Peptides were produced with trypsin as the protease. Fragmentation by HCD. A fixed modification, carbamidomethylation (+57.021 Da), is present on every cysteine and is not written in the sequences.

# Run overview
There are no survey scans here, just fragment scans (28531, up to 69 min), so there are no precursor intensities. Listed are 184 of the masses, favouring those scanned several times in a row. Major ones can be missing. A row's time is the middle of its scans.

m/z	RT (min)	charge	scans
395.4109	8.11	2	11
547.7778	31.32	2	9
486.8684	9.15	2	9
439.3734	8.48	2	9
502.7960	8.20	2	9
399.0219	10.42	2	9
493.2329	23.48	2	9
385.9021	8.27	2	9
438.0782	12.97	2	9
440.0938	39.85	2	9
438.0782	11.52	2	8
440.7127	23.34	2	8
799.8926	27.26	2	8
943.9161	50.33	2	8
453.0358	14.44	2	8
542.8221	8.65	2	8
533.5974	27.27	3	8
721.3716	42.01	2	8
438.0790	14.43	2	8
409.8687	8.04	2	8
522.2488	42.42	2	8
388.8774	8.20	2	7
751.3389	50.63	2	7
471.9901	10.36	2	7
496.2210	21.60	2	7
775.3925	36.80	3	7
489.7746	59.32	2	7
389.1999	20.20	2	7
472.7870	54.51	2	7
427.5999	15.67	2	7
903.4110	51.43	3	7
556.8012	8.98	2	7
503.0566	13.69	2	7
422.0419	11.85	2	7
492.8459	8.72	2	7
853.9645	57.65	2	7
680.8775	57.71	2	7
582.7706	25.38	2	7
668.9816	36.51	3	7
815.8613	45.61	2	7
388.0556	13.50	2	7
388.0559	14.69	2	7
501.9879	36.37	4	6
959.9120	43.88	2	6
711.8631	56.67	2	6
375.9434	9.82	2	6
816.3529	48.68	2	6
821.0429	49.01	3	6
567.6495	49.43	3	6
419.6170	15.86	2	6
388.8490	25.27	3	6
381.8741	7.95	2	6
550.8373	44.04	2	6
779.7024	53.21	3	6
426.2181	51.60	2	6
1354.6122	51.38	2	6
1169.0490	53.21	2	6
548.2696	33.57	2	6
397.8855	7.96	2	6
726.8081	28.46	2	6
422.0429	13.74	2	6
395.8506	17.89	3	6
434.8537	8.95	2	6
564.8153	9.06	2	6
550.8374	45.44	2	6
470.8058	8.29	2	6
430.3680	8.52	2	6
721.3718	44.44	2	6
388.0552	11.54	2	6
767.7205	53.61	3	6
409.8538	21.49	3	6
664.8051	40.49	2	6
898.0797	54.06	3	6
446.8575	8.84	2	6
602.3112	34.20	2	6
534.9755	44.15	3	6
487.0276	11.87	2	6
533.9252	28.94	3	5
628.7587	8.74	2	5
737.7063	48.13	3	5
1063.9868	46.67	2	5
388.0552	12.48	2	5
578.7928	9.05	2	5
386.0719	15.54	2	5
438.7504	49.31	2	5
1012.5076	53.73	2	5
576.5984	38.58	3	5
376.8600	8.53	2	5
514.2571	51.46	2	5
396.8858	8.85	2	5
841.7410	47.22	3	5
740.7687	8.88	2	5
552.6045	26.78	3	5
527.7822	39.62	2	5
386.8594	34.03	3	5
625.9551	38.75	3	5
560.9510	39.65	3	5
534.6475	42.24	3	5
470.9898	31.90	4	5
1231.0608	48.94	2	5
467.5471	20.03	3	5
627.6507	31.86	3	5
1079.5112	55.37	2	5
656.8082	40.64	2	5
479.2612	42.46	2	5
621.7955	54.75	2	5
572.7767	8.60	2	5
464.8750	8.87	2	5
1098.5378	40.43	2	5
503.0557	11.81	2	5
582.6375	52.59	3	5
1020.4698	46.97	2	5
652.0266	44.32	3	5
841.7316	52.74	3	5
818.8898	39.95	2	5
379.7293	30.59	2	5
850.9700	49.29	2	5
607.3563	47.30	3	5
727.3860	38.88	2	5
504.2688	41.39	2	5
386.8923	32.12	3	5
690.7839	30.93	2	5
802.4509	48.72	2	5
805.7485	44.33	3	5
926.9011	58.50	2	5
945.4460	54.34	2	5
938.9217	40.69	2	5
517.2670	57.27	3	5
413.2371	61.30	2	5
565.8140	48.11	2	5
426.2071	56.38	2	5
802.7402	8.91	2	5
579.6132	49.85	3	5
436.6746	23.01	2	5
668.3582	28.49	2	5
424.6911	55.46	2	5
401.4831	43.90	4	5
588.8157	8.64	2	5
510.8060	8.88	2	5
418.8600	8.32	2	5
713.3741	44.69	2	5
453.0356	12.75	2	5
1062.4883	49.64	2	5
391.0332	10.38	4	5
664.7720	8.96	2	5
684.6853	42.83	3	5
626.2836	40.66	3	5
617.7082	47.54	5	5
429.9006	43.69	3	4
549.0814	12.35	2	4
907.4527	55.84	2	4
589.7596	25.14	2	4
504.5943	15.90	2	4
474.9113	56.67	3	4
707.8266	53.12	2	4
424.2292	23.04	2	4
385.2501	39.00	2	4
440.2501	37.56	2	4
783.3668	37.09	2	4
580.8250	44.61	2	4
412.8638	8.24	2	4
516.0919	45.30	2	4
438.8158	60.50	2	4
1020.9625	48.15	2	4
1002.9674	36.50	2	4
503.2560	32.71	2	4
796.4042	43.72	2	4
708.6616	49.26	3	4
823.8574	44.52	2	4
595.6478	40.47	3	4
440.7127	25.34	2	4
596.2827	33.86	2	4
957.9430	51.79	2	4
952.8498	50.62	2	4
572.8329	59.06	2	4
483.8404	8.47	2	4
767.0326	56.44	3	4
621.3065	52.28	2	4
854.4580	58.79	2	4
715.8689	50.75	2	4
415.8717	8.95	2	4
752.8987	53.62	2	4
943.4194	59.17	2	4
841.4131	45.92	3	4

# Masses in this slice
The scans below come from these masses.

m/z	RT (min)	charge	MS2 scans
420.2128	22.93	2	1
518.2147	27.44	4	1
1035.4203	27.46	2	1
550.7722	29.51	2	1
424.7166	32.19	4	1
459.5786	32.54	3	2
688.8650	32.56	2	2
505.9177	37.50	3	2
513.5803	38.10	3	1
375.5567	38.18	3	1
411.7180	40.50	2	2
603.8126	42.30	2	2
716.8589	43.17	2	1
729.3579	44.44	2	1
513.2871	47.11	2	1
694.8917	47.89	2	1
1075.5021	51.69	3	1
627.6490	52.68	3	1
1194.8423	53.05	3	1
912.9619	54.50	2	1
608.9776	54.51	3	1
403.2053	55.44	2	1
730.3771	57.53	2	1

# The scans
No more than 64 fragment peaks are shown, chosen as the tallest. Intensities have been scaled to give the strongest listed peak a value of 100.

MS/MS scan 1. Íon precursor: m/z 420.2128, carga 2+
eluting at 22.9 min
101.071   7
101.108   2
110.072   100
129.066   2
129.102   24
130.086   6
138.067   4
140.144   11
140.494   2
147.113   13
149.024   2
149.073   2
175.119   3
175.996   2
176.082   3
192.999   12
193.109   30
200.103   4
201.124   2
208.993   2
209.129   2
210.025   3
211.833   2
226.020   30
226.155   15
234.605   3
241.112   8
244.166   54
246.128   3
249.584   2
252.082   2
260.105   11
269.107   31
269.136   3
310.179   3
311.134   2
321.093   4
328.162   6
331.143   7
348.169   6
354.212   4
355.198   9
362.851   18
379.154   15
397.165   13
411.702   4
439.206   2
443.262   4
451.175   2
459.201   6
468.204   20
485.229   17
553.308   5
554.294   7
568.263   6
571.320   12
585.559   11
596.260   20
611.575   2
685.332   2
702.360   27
Leading candidate: HMQAQPK
Estimated probability: 99%
Other possibilities: none
Fragment assignments: imm(Q) 101.07 | imm(K) 101.11 | imm(H) 110.07 | y1-H2O 129.10 | y1-NH3 130.09 | y1 147.11 | int. QA 200.10 | y2-H2O 226.16 | b4^2 234.61 | a2 241.11 | y2 244.17 | int. MQ 260.11 | b2 269.11 | int. QAQ 328.16 | int. MQA 331.14 | y3-H2O 354.21 | y3-NH3 355.20 | b3-H2O 379.15 | b3 397.17 | p-NH3^2 411.70 | y4 443.26 | b4-NH3 451.18 | int. MQAQ 459.20 | b4 468.20 | y5-NH3 554.29 | a5 568.26 | y5 571.32 | b5 596.26 | y6-NH3 685.33 | y6 702.36

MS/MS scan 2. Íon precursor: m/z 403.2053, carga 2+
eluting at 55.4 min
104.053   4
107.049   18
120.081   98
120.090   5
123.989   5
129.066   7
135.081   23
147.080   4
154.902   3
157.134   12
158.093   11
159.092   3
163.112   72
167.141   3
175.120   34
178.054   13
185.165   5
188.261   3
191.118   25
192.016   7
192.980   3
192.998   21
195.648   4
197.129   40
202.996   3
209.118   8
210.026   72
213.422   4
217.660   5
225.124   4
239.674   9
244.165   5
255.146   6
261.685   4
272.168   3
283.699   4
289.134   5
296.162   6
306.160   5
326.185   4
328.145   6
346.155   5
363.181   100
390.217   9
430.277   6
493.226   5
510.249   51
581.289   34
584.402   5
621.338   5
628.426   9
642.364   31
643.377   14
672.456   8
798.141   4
Leading candidate: [Gln->pyro-Glu]-QIAFGMR
Estimated probability: 99%
Other possibilities: none
Fragment assignments: imm(M) 104.05 | imm(F) 120.08 | y1-NH3 158.09 | y1 175.12 | a2 197.13 | b2 225.12 | y2-NH3 289.13 | b3 296.16 | y2 306.16 | y3-NH3 346.16 | y3 363.18 | y4-NH3 493.23 | y4 510.25 | y5 581.29

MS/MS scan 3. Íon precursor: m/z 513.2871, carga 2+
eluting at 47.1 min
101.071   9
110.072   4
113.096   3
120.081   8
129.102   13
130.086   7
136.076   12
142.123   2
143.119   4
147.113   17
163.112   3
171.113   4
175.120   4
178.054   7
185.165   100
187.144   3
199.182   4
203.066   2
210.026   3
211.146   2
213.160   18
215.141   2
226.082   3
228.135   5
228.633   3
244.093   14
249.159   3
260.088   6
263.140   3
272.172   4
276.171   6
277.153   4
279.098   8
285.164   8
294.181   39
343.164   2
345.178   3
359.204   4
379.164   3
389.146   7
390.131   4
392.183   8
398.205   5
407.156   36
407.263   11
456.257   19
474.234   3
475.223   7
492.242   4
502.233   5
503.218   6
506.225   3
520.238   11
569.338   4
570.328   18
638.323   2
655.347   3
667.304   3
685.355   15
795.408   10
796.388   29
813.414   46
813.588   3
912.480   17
Leading candidate: LVQDYIFK
Estimated probability: 99%
Other possibilities: none
Fragment assignments: imm(Q) 101.07 | imm(F) 120.08 | y1-H2O 129.10 | y1-NH3 130.09 | imm(Y) 136.08 | y1 147.11 | a2 185.17 | b2 213.16 | int. VQ 228.14 | int. QD 244.09 | y2-H2O 276.17 | y2-NH3 277.15 | int. DY 279.10 | y2 294.18 | int. VQD 343.16 | int. DYI 392.18 | y6-H2O^2 398.21 | int. QDY 407.16 | y3 407.26 | int. VQDY 506.23 | int. QDYI 520.24 | y4 570.33 | y5 685.36 | y6-H2O 795.41 | y6-NH3 796.39 | y6 813.41 | y7 912.48

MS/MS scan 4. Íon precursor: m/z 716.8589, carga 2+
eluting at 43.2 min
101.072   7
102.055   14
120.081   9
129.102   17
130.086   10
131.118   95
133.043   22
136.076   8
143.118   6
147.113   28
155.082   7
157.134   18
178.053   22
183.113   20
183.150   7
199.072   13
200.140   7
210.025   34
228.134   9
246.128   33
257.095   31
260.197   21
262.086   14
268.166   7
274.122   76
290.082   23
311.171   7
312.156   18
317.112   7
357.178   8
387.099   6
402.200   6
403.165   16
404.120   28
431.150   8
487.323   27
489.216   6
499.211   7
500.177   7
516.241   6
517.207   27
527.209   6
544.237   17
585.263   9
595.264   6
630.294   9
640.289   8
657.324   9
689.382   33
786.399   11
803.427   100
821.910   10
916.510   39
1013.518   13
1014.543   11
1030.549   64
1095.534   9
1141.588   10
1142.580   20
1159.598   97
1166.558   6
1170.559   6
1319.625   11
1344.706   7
Leading candidate: LCENINSDNLLK
Estimated probability: 99%
Other possibilities: none
Fragment assignments: imm(E) 102.06 | y1-H2O 129.10 | y1-NH3 130.09 | imm(C(cam)) 133.04 | y1 147.11 | int. NI-CO 200.14 | int. NI 228.13 | a2 246.13 | y2 260.20 | int. CE-CO 262.09 | b2 274.12 | int. CE 290.08 | int. NSD 317.11 | int. ENI 357.18 | b3 403.17 | int. CEN 404.12 | int. NSDN 431.15 | y4 487.32 | a4 489.22 | b4-NH3 500.18 | b4 517.21 | b5 630.29 | y6 689.38 | y7-NH3 786.40 | y7 803.43 | y8 916.51 | y9-NH3 1013.52 | y9 1030.55 | y10-H2O 1141.59 | y10 1159.60 | y11 1319.63

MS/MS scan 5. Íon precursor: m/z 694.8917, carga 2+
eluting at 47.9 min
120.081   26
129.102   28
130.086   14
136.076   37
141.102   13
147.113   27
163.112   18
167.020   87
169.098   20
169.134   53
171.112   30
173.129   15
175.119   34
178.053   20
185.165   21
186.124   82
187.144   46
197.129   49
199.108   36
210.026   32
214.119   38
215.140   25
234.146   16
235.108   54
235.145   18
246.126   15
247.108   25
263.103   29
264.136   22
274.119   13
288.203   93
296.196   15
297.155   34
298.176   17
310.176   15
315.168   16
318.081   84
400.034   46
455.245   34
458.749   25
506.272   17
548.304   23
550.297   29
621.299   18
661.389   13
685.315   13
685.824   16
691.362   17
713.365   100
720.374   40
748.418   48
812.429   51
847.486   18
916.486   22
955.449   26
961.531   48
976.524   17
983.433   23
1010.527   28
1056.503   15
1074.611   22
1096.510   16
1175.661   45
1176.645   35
Leading candidate: NVTLNVSINSLSK
Estimated probability: 99%
Other possibilities: none
Fragment assignments: y1-H2O 129.10 | y1-NH3 130.09 | y1 147.11 | a2 186.12 | b2 214.12 | y2 234.15 | b3-H2O 297.16 | b3 315.17 | y5 548.30 | y6 661.39 | y7 748.42 | y8 847.49 | y9 961.53 | y10 1074.61 | y11 1175.66

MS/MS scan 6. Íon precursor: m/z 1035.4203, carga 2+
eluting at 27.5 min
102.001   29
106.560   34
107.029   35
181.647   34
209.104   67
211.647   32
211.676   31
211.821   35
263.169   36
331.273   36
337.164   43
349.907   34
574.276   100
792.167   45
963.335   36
Leading candidate: AHQGNAYEEDDEHPGMNR
Estimated probability: 60%
Other possibilities: none
Fragment assignments: b2 209.10 | b3 337.16 | y5 574.28

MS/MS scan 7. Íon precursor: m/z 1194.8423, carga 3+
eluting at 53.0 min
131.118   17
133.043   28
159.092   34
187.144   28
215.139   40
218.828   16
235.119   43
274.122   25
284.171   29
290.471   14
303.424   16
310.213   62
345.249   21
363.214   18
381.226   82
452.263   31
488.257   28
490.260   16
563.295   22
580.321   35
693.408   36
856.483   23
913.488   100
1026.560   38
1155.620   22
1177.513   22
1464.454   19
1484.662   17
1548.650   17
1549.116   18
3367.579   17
Leading candidate: LTICPEEENM[Oxidation]DDQWM[Oxidation]QDEMEIGYIQAPHK
Estimated probability: 55%
Other possibilities: LTICPEEENMDDQWM[Oxidation]QDEM[Oxidation]EIGYIQAPHK 20%; LTICPEEENM[Oxidation]DDQWMQDEM[Oxidation]EIGYIQAPHK 15%
The doubt is over which residue is modified.
Fragment assignments for the first candidate: imm(C(cam)) 133.04 | imm(W) 159.09 | a2 187.14 | b2 215.14 | int. PH 235.12 | int. IC 274.12 | y2 284.17 | b3-H2O 310.21 | y3-H2O 363.21 | y3 381.23 | y4 452.26 | b4 488.26 | y5-NH3 563.30 | y5 580.32 | y6 693.41 | y7 856.48 | y8 913.49 | y9 1026.56 | y10 1155.62

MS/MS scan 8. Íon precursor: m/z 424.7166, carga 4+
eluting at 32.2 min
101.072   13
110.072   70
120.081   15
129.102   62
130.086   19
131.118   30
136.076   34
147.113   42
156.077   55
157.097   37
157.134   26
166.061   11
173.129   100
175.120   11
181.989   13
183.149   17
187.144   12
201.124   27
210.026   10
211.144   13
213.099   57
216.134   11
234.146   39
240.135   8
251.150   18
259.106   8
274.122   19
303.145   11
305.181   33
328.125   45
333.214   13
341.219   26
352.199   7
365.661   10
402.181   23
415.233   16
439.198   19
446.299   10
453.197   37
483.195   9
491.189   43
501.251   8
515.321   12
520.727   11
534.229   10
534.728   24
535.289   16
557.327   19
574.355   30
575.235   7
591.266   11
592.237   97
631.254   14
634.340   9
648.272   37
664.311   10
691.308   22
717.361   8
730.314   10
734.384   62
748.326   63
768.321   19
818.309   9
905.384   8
Leading candidate: IHYCGHHYLPIASK
Estimated probability: 99%
Other possibilities: none
Fragment assignments: imm(H) 110.07 | y1-H2O 129.10 | y1-NH3 130.09 | imm(Y) 136.08 | y1 147.11 | y4-NH3^2 201.12 | y2-H2O 216.13 | y2 234.15 | b2 251.15 | y3 305.18 | b7^2 453.20 | y5 515.32 | b8^2 534.73 | b9^2 591.27 | b5 631.25 | b6 768.32 | b7 905.38

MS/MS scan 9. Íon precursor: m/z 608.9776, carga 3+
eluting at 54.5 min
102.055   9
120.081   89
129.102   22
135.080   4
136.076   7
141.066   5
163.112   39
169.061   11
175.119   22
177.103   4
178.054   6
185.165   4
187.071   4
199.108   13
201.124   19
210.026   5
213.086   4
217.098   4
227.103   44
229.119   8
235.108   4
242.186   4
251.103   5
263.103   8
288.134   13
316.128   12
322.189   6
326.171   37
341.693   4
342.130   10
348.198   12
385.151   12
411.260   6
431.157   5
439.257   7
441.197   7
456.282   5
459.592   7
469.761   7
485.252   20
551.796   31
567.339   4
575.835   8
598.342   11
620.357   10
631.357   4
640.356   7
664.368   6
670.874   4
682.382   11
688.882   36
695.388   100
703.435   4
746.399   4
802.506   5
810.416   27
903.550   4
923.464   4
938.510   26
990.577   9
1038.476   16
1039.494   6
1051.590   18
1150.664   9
Leading candidate: EGFDPEVIKDPLYFR
Estimated probability: 99%
Other possibilities: none
Fragment assignments: a1 102.06 | imm(F) 120.08 | imm(Y) 136.08 | b2-H2O 169.06 | y1 175.12 | b2 187.07 | int. PE-CO 199.11 | int. EV-CO 201.12 | int. DP 213.09 | int. PE 227.10 | int. EV 229.12 | int. FD-CO 235.11 | int. IK 242.19 | int. FD 263.10 | b3-H2O 316.13 | y2 322.19 | int. PEV 326.17 | int. DPE 342.13 | y5^2 348.20 | b4-H2O 431.16 | int. PEVI 439.26 | int. DPEV 441.20 | int. VIKD 456.28 | y7^2 469.76 | y3 485.25 | y9^2 575.84 | y4 598.34 | y10-H2O^2 631.36 | y10^2 640.36 | int. PEVIKD 682.38 | y11^2 688.88 | y5 695.39 | y12^2 746.40 | y6 810.42 | y7 938.51 | y8 1051.59 | y9 1150.66

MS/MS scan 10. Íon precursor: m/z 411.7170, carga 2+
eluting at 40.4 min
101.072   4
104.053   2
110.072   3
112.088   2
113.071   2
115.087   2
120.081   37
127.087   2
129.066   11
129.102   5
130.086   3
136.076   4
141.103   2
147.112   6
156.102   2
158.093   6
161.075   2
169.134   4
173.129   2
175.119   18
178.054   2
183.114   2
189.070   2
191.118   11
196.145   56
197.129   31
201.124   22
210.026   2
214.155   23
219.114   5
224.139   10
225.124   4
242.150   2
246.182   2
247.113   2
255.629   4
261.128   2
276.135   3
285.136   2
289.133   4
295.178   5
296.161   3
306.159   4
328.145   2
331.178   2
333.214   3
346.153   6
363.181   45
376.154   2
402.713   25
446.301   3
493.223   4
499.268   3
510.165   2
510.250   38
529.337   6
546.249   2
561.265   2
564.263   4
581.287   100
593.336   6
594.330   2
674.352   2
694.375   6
Against scan 2, the neutral mass is about 17.02 Da heavier. Shared peaks include that scan's y1, y2, y3, y4 and y5. Shifted by that mass: that scan's b2 to 242.15.
Leading candidate: QIAFGMR
Estimated probability: 99%
Other possibilities: none
Fragment assignments: a1 101.07 | imm(M) 104.05 | imm(R-NH3) 112.09 | imm(F) 120.08 | y1-NH3 158.09 | int. GM-CO 161.08 | y1 175.12 | int. GM 189.07 | int. AF-CO 191.12 | a2 214.16 | int. AF 219.11 | b2-H2O 224.14 | b2-NH3 225.12 | b2 242.15 | y4-NH3^2 247.11 | y4^2 255.63 | int. AFG 276.14 | y2-NH3 289.13 | b3-H2O 295.18 | b3-NH3 296.16 | y2 306.16 | y3-NH3 346.15 | y3 363.18 | p-H2O^2 402.71 | y4-NH3 493.22 | b5-H2O 499.27 | y4 510.25 | y5-NH3 564.26 | y5 581.29 | y6 694.38

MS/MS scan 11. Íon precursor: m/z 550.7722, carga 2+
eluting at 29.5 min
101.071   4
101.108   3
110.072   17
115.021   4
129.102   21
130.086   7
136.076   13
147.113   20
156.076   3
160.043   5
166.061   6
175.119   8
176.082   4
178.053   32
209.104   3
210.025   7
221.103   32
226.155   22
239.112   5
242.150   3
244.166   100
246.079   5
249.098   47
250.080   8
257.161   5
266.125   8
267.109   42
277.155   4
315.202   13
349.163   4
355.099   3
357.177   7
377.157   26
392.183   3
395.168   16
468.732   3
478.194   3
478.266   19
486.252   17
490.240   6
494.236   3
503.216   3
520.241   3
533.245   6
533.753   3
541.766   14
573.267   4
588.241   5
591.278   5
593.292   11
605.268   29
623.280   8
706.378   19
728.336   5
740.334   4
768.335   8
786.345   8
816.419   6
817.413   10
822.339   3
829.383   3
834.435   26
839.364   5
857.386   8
Leading candidate: EHQLDYAPK
Estimated probability: 99%
Other possibilities: none
Fragment assignments: imm(Q) 101.07 | imm(K) 101.11 | imm(H) 110.07 | y1-H2O 129.10 | y1-NH3 130.09 | imm(Y) 136.08 | y1 147.11 | y2-H2O 226.16 | a2 239.11 | int. QL 242.15 | y2 244.17 | b2-H2O 249.10 | int. HQ 266.13 | b2 267.11 | y3 315.20 | int. QLD 357.18 | b3-H2O 377.16 | int. LDY 392.18 | b3 395.17 | y4 478.27 | y8^2 486.25 | b4-H2O 490.24 | int. HQLD 494.24 | int. QLDY 520.24 | p-H2O^2 541.77 | y5 593.29 | b5-H2O 605.27 | b5 623.28 | y6 706.38 | b6-H2O 768.34 | b6 786.35 | y7-H2O 816.42 | y7-NH3 817.41 | a7 829.38 | y7 834.44 | b7-H2O 839.36 | b7 857.39

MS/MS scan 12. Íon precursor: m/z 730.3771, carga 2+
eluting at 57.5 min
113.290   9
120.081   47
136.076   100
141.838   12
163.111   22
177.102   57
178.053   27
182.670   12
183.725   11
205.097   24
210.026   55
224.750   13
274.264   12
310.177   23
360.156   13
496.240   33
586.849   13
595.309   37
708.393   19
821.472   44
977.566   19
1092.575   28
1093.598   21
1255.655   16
Leading candidate: GFYDGVLLVGEYK
Estimated probability: 99%
Other possibilities: none
Fragment assignments: imm(F) 120.08 | imm(Y) 136.08 | a2 177.10 | b2 205.10 | y2 310.18 | y4 496.24 | y5 595.31 | y6 708.39 | y7 821.47 | y9 977.57 | y11 1255.66

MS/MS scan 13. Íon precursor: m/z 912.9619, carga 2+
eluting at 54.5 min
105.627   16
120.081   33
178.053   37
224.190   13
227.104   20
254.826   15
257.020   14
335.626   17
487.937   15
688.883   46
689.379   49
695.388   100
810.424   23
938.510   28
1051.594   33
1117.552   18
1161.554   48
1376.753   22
The same neutral mass as scan 9, in a different charge state and at about the same time. Shared peaks include that scan's y5, y7, y8 and y11^2.
Leading candidate: EGFDPEVIKDPLYFR
Estimated probability: 90%
Other possibilities: none
Fragment assignments: imm(F) 120.08 | int. PE 227.10 | y11^2 688.88 | y11^2+i 689.38 | y5 695.39 | y7 938.51 | y8 1051.59 | y11 1376.75

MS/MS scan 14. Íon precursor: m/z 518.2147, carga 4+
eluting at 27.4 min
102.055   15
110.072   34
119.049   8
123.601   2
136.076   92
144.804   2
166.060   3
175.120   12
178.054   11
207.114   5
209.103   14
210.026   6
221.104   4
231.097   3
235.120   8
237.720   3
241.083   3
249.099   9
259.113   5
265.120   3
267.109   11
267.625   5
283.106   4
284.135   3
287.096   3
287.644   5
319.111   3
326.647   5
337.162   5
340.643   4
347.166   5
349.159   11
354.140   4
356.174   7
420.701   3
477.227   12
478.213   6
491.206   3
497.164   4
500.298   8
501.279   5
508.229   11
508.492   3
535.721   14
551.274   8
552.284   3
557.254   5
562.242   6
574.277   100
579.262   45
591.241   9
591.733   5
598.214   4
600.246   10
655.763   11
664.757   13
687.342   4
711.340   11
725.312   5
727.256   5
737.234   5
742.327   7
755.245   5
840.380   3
Leading candidate: AHQGNAYEEDDEHPGMNR
Estimated probability: 99%
Other possibilities: none
Fragment assignments: imm(E) 102.06 | imm(H) 110.07 | imm(Y) 136.08 | y1 175.12 | b2 209.10 | int. HP 235.12 | int. EH-H2O 249.10 | int. EH 267.11 | y5^2 287.64 | b3 337.16 | y6^2 356.17 | y7^2 420.70 | y4 477.23 | y8^2 478.21 | b5-NH3 491.21 | int. DDEH 497.16 | b5 508.23 | y9^2 535.72 | a6 551.27 | y5-NH3 557.25 | b6-NH3 562.24 | y5 574.28 | b6 579.26 | y10-H2O^2 591.24 | y10-NH3^2 591.73 | y10^2 600.25 | y11-H2O^2 655.76 | y11^2 664.76 | y6 711.34 | b7-NH3 725.31 | b7 742.33 | y7 840.38

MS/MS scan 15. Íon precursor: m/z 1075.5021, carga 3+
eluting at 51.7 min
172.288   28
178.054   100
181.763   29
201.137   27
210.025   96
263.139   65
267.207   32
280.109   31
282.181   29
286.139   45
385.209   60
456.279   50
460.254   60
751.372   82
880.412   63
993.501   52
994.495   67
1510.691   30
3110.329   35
Leading candidate: VVDGLPLAATM[Oxidation]QEDEQSGCNVLEYQNQAK picked at isotope +1
Estimated probability: 60%
Other possibilities: none
Fragment assignments: int. PLA 282.18 | int. DGL 286.14 | int. VDGL 385.21 | y4 460.25 | y6 751.37 | y7 880.41 | y8 993.50 | y13 1510.69

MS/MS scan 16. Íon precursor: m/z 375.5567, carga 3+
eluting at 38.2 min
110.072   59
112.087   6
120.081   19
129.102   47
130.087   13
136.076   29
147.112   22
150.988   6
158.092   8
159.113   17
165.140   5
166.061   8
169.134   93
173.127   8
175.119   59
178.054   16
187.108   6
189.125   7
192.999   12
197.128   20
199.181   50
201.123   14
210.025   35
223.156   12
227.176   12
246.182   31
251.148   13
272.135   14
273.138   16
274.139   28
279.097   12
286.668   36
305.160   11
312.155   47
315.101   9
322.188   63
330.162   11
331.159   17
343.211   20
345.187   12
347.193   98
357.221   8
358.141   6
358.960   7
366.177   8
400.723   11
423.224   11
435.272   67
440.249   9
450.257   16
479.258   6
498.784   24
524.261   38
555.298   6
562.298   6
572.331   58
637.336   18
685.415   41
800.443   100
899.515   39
Leading candidate: KPVDLHLFR
Estimated probability: 85%
Other possibilities: KPVDLHIFR 15%
I/L variants: identical fragment masses.
Fragment assignments for the first candidate: imm(H) 110.07 | imm(R-NH3) 112.09 | imm(F) 120.08 | y1-NH3 158.09 | int. PV-CO 169.13 | y1 175.12 | int. PV 197.13 | y4^2 286.67 | y2-NH3 305.16 | int. PVD 312.16 | y2 322.19 | y5^2 343.21 | int. DLH 366.18 | y6^2 400.72 | b4-NH3 423.22 | y3 435.27 | b4 440.25 | y7^2 450.26 | int. DLHL 479.26 | y8^2 498.78 | int. PVDLH 562.30 | y4 572.33 | y5 685.42 | y6 800.44 | y7 899.52

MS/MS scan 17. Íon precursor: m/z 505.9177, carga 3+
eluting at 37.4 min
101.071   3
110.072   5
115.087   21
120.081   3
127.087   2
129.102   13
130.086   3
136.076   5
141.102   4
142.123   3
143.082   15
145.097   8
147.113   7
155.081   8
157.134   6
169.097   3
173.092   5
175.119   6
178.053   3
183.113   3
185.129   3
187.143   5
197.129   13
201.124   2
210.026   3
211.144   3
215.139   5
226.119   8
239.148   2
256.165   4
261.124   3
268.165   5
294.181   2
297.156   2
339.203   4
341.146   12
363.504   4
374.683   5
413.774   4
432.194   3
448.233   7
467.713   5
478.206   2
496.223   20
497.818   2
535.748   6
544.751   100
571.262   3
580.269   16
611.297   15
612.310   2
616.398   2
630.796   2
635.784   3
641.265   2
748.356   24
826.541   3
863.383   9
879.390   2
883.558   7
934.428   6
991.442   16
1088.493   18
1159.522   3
Leading candidate: AALTAPGADHYCLR
Estimated probability: 99%
Other possibilities: none
Fragment assignments: imm(H) 110.07 | a2 115.09 | int. PG-CO 127.09 | imm(Y) 136.08 | int. AP-CO 141.10 | b2 143.08 | int. TA-CO 145.10 | int. PG 155.08 | int. AL-CO 157.13 | int. AP 169.10 | int. TA 173.09 | y1 175.12 | int. AL 185.13 | int. LT-CO 187.14 | int. LT-H2O 197.13 | int. LT 215.14 | int. APG 226.12 | b3 256.17 | int. APGA 297.16 | b4-H2O 339.20 | int. PGAD 341.15 | y5^2 374.68 | y6^2 432.19 | y3 448.23 | y7^2 467.71 | int. PGADH 478.21 | y8^2 496.22 | y9-H2O^2 535.75 | y9^2 544.75 | y10-H2O^2 571.26 | y10^2 580.27 | y4 611.30 | y11^2 630.80 | int. PGADHY 641.27 | y5 748.36 | y6 863.38 | y7 934.43 | y8 991.44 | y9 1088.49 | y10 1159.52

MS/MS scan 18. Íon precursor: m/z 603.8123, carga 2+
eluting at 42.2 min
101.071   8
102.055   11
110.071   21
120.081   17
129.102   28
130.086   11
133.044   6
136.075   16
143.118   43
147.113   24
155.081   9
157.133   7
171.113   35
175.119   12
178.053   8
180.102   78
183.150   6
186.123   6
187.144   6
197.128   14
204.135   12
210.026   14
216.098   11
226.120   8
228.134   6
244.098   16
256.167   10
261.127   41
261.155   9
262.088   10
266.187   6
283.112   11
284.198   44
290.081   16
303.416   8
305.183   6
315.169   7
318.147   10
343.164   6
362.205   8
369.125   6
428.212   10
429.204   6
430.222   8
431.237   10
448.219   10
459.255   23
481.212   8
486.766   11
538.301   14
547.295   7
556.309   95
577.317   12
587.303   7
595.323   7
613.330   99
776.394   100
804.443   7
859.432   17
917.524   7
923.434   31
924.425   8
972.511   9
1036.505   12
Leading candidate: GILM[Oxidation]YGPPGTGK
Estimated probability: 99%
Other possibilities: none
Fragment assignments: y1-H2O 129.10 | y1-NH3 130.09 | imm(Y) 136.08 | a2 143.12 | y1 147.11 | int. GP 155.08 | b2 171.11 | y2-H2O 186.12 | y2 204.14 | int. GTG 216.10 | int. LM[Oxidation] 261.13 | b3-H2O 266.19 | b3 284.20 | y3 305.18 | int. YGP 318.15 | y4 362.21 | b4 431.24 | y5 459.26 | int. LM[Oxidation]YG 481.21 | y6-H2O 538.30 | y6 556.31 | y7-H2O 595.32 | y7 613.33 | y8 776.39 | y9-CH4SO 859.43 | y9 923.43 | y10-CH4SO 972.51 | y10 1036.51

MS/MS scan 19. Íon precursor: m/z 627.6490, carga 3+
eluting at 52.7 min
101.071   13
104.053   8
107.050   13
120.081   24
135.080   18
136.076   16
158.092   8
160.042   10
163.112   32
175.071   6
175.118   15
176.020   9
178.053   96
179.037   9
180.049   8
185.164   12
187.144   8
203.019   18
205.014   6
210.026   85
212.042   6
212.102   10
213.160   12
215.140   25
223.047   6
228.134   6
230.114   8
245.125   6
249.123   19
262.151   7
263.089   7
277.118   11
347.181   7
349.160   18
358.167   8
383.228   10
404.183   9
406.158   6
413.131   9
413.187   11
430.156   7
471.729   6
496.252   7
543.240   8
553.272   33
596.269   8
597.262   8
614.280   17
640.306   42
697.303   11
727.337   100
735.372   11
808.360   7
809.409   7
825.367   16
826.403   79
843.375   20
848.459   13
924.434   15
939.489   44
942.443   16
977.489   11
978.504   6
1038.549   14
Leading candidate: QADDLATQVLVSSGYASR
Estimated probability: 99%
Other possibilities: none
Fragment assignments: a1 101.07 | imm(Y) 136.08 | y1-NH3 158.09 | int. SS 175.07 | y1 175.12 | int. VL-CO 185.16 | int. TQ-H2O 212.10 | int. VL 213.16 | int. QV 228.13 | int. TQ 230.11 | y2-NH3 245.13 | y2 262.15 | b4-NH3 413.13 | b4 430.16 | y4 496.25 | b5 543.24 | y5 553.27 | b6-H2O 596.27 | b6 614.28 | y6 640.31 | y7 727.34 | b8-H2O 825.37 | y8 826.40 | b8 843.38 | b9-H2O 924.43 | y9 939.49 | b9 942.44 | y10 1038.55

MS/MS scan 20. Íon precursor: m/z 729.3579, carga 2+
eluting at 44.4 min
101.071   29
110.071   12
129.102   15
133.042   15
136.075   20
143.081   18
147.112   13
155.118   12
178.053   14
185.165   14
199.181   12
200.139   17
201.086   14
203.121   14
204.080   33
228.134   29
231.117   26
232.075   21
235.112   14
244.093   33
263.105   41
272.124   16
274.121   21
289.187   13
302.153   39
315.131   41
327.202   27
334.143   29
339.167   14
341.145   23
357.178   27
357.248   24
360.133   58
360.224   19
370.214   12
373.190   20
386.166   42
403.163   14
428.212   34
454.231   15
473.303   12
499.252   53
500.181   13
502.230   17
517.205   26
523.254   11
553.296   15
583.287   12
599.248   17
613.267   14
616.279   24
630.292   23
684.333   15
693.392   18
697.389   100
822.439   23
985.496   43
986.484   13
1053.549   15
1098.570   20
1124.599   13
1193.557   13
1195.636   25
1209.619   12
Leading candidate: CAQLYEGYIAAAK
Estimated probability: 99%
Other possibilities: none
Fragment assignments: imm(Q) 101.07 | y1-H2O 129.10 | a1 133.04 | imm(Y) 136.08 | y1 147.11 | y2-H2O 200.14 | a2 204.08 | b2 232.08 | y3 289.19 | int. IAAA 327.20 | b3 360.13 | y4 360.22 | y5 473.30 | y7 693.39 | y8 822.44 | y9 985.50 | y11-NH3 1209.62

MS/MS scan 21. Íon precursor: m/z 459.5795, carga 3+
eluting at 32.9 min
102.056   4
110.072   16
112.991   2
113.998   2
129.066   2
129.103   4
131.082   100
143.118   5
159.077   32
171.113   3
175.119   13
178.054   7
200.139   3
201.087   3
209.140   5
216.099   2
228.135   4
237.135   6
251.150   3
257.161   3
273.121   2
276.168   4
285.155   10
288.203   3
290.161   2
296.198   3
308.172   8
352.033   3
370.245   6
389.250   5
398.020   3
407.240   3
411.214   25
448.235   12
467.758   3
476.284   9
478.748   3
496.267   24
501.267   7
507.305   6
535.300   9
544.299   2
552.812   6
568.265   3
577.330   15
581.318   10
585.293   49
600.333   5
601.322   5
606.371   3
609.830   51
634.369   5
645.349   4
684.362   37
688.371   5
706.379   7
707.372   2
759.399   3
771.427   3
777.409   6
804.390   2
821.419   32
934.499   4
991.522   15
Leading candidate: SAGGIGLHVHCIR
Estimated probability: 99%
Other possibilities: none
Fragment assignments: imm(H) 110.07 | int. AG 129.07 | a2 131.08 | int. GI-CO 143.12 | b2 159.08 | int. GI 171.11 | y1 175.12 | int. HV-CO 209.14 | b3 216.10 | int. GGI 228.14 | int. HV 237.14 | int. LH 251.15 | b4 273.12 | int. GGIG 285.16 | y2 288.20 | int. GLH 308.17 | int. GLHV 407.24 | y6^2 411.21 | y3 448.24 | y7^2 467.76 | y8^2 496.27 | y9-NH3^2 544.30 | y9^2 552.81 | y4-NH3 568.27 | y10^2 581.32 | y4 585.29 | y11-NH3^2 601.32 | y11^2 609.83 | y12^2 645.35 | y5 684.36 | y6-NH3 804.39 | y6 821.42 | y7 934.50 | y8 991.52

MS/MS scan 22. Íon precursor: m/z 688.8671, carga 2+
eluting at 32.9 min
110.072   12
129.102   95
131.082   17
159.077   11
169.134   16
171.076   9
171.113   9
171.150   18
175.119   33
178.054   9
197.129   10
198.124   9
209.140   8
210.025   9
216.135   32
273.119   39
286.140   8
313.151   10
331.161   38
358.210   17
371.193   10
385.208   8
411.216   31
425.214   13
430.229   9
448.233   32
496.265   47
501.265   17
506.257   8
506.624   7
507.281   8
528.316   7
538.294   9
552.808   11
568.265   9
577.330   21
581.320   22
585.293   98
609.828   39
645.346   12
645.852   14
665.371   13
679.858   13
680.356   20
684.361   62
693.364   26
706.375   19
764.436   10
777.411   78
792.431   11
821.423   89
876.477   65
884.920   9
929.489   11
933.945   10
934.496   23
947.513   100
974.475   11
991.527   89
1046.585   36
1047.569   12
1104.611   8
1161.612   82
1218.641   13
Same neutral mass as scan 21, in a different charge state and at about the same time. Recurring here: scan 21's y6^2, y7, y8, y8^2, y9^2, y10^2, y11^2 and y12^2.
Leading candidate: SAGGIGLHVHCIR
Estimated probability: 99%
Other possibilities: none
Fragment assignments: imm(H) 110.07 | a2 131.08 | b2 159.08 | int. GI 171.11 | y1 175.12 | b4 273.12 | y6^2 411.22 | b6-H2O 425.21 | y3 448.23 | y8^2 496.27 | b7-H2O 538.29 | y9^2 552.81 | y4-NH3 568.27 | y10^2 581.32 | y4 585.29 | y11^2 609.83 | y12^2 645.35 | y12^2+i 645.85 | a8 665.37 | p-H2O^2 679.86 | p-NH3^2 680.36 | y5 684.36 | b8 693.36 | a9 764.44 | b9 792.43 | y6 821.42 | b10 929.49 | y7 934.50 | y8 991.53 | y9 1104.61 | y10 1161.61 | y11 1218.64

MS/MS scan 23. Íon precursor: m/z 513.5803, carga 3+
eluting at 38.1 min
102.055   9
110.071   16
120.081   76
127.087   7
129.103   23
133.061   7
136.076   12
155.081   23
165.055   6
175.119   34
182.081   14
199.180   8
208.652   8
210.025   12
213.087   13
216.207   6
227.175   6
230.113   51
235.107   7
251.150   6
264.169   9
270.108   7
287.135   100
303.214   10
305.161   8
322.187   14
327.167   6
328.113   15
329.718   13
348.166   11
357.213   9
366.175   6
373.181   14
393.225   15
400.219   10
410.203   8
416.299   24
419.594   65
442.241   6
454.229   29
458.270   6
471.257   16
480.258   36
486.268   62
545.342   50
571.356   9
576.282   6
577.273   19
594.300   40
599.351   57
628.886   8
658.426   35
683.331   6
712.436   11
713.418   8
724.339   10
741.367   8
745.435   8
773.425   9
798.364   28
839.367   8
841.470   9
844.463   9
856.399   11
Leading candidate: KVENPDDFNSAFR
Estimated probability: 99%
Other possibilities: none
Fragment assignments: imm(E) 102.06 | imm(F) 120.08 | y1 175.12 | y2-NH3 305.16 | y2 322.19 | int. PDD 328.11 | b3 357.21 | y3 393.23 | b4-NH3 454.23 | b4 471.26 | y4 480.26 | y5-NH3 577.27 | y5 594.30 | b6 683.33 | y6-NH3 724.34 | y6 741.37 | b7 798.36 | y7-NH3 839.37 | y7 856.40

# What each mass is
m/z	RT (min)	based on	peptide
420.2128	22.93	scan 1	HMQAQPK
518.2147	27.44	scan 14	AHQGNAYEEDDEHPGMNR
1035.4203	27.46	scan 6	AHQGNAYEEDDEHPGMNR (uncertain)
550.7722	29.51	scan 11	EHQLDYAPK
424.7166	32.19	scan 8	IHYCGHHYLPIASK
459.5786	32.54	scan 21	SAGGIGLHVHCIR
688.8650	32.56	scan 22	SAGGIGLHVHCIR
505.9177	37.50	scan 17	AALTAPGADHYCLR
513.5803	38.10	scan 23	KVENPDDFNSAFR
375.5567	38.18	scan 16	KPVDLHLFR
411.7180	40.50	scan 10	QIAFGMR
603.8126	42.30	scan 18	GILM[Oxidation]YGPPGTGK
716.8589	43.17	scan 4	LCENINSDNLLK
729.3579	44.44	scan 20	CAQLYEGYIAAAK
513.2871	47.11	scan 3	LVQDYIFK
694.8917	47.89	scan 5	NVTLNVSINSLSK
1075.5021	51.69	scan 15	VVDGLPLAATM[Oxidation]QEDEQSGCNVLEYQNQAK picked at isotope +1 (uncertain)
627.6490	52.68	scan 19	QADDLATQVLVSSGYASR
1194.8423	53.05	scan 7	LTICPEEENM[Oxidation]DDQWM[Oxidation]QDEMEIGYIQAPHK (site uncertain)
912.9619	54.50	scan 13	EGFDPEVIKDPLYFR
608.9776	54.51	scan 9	EGFDPEVIKDPLYFR
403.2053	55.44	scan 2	[Gln->pyro-Glu]-QIAFGMR
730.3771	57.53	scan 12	GFYDGVLLVGEYK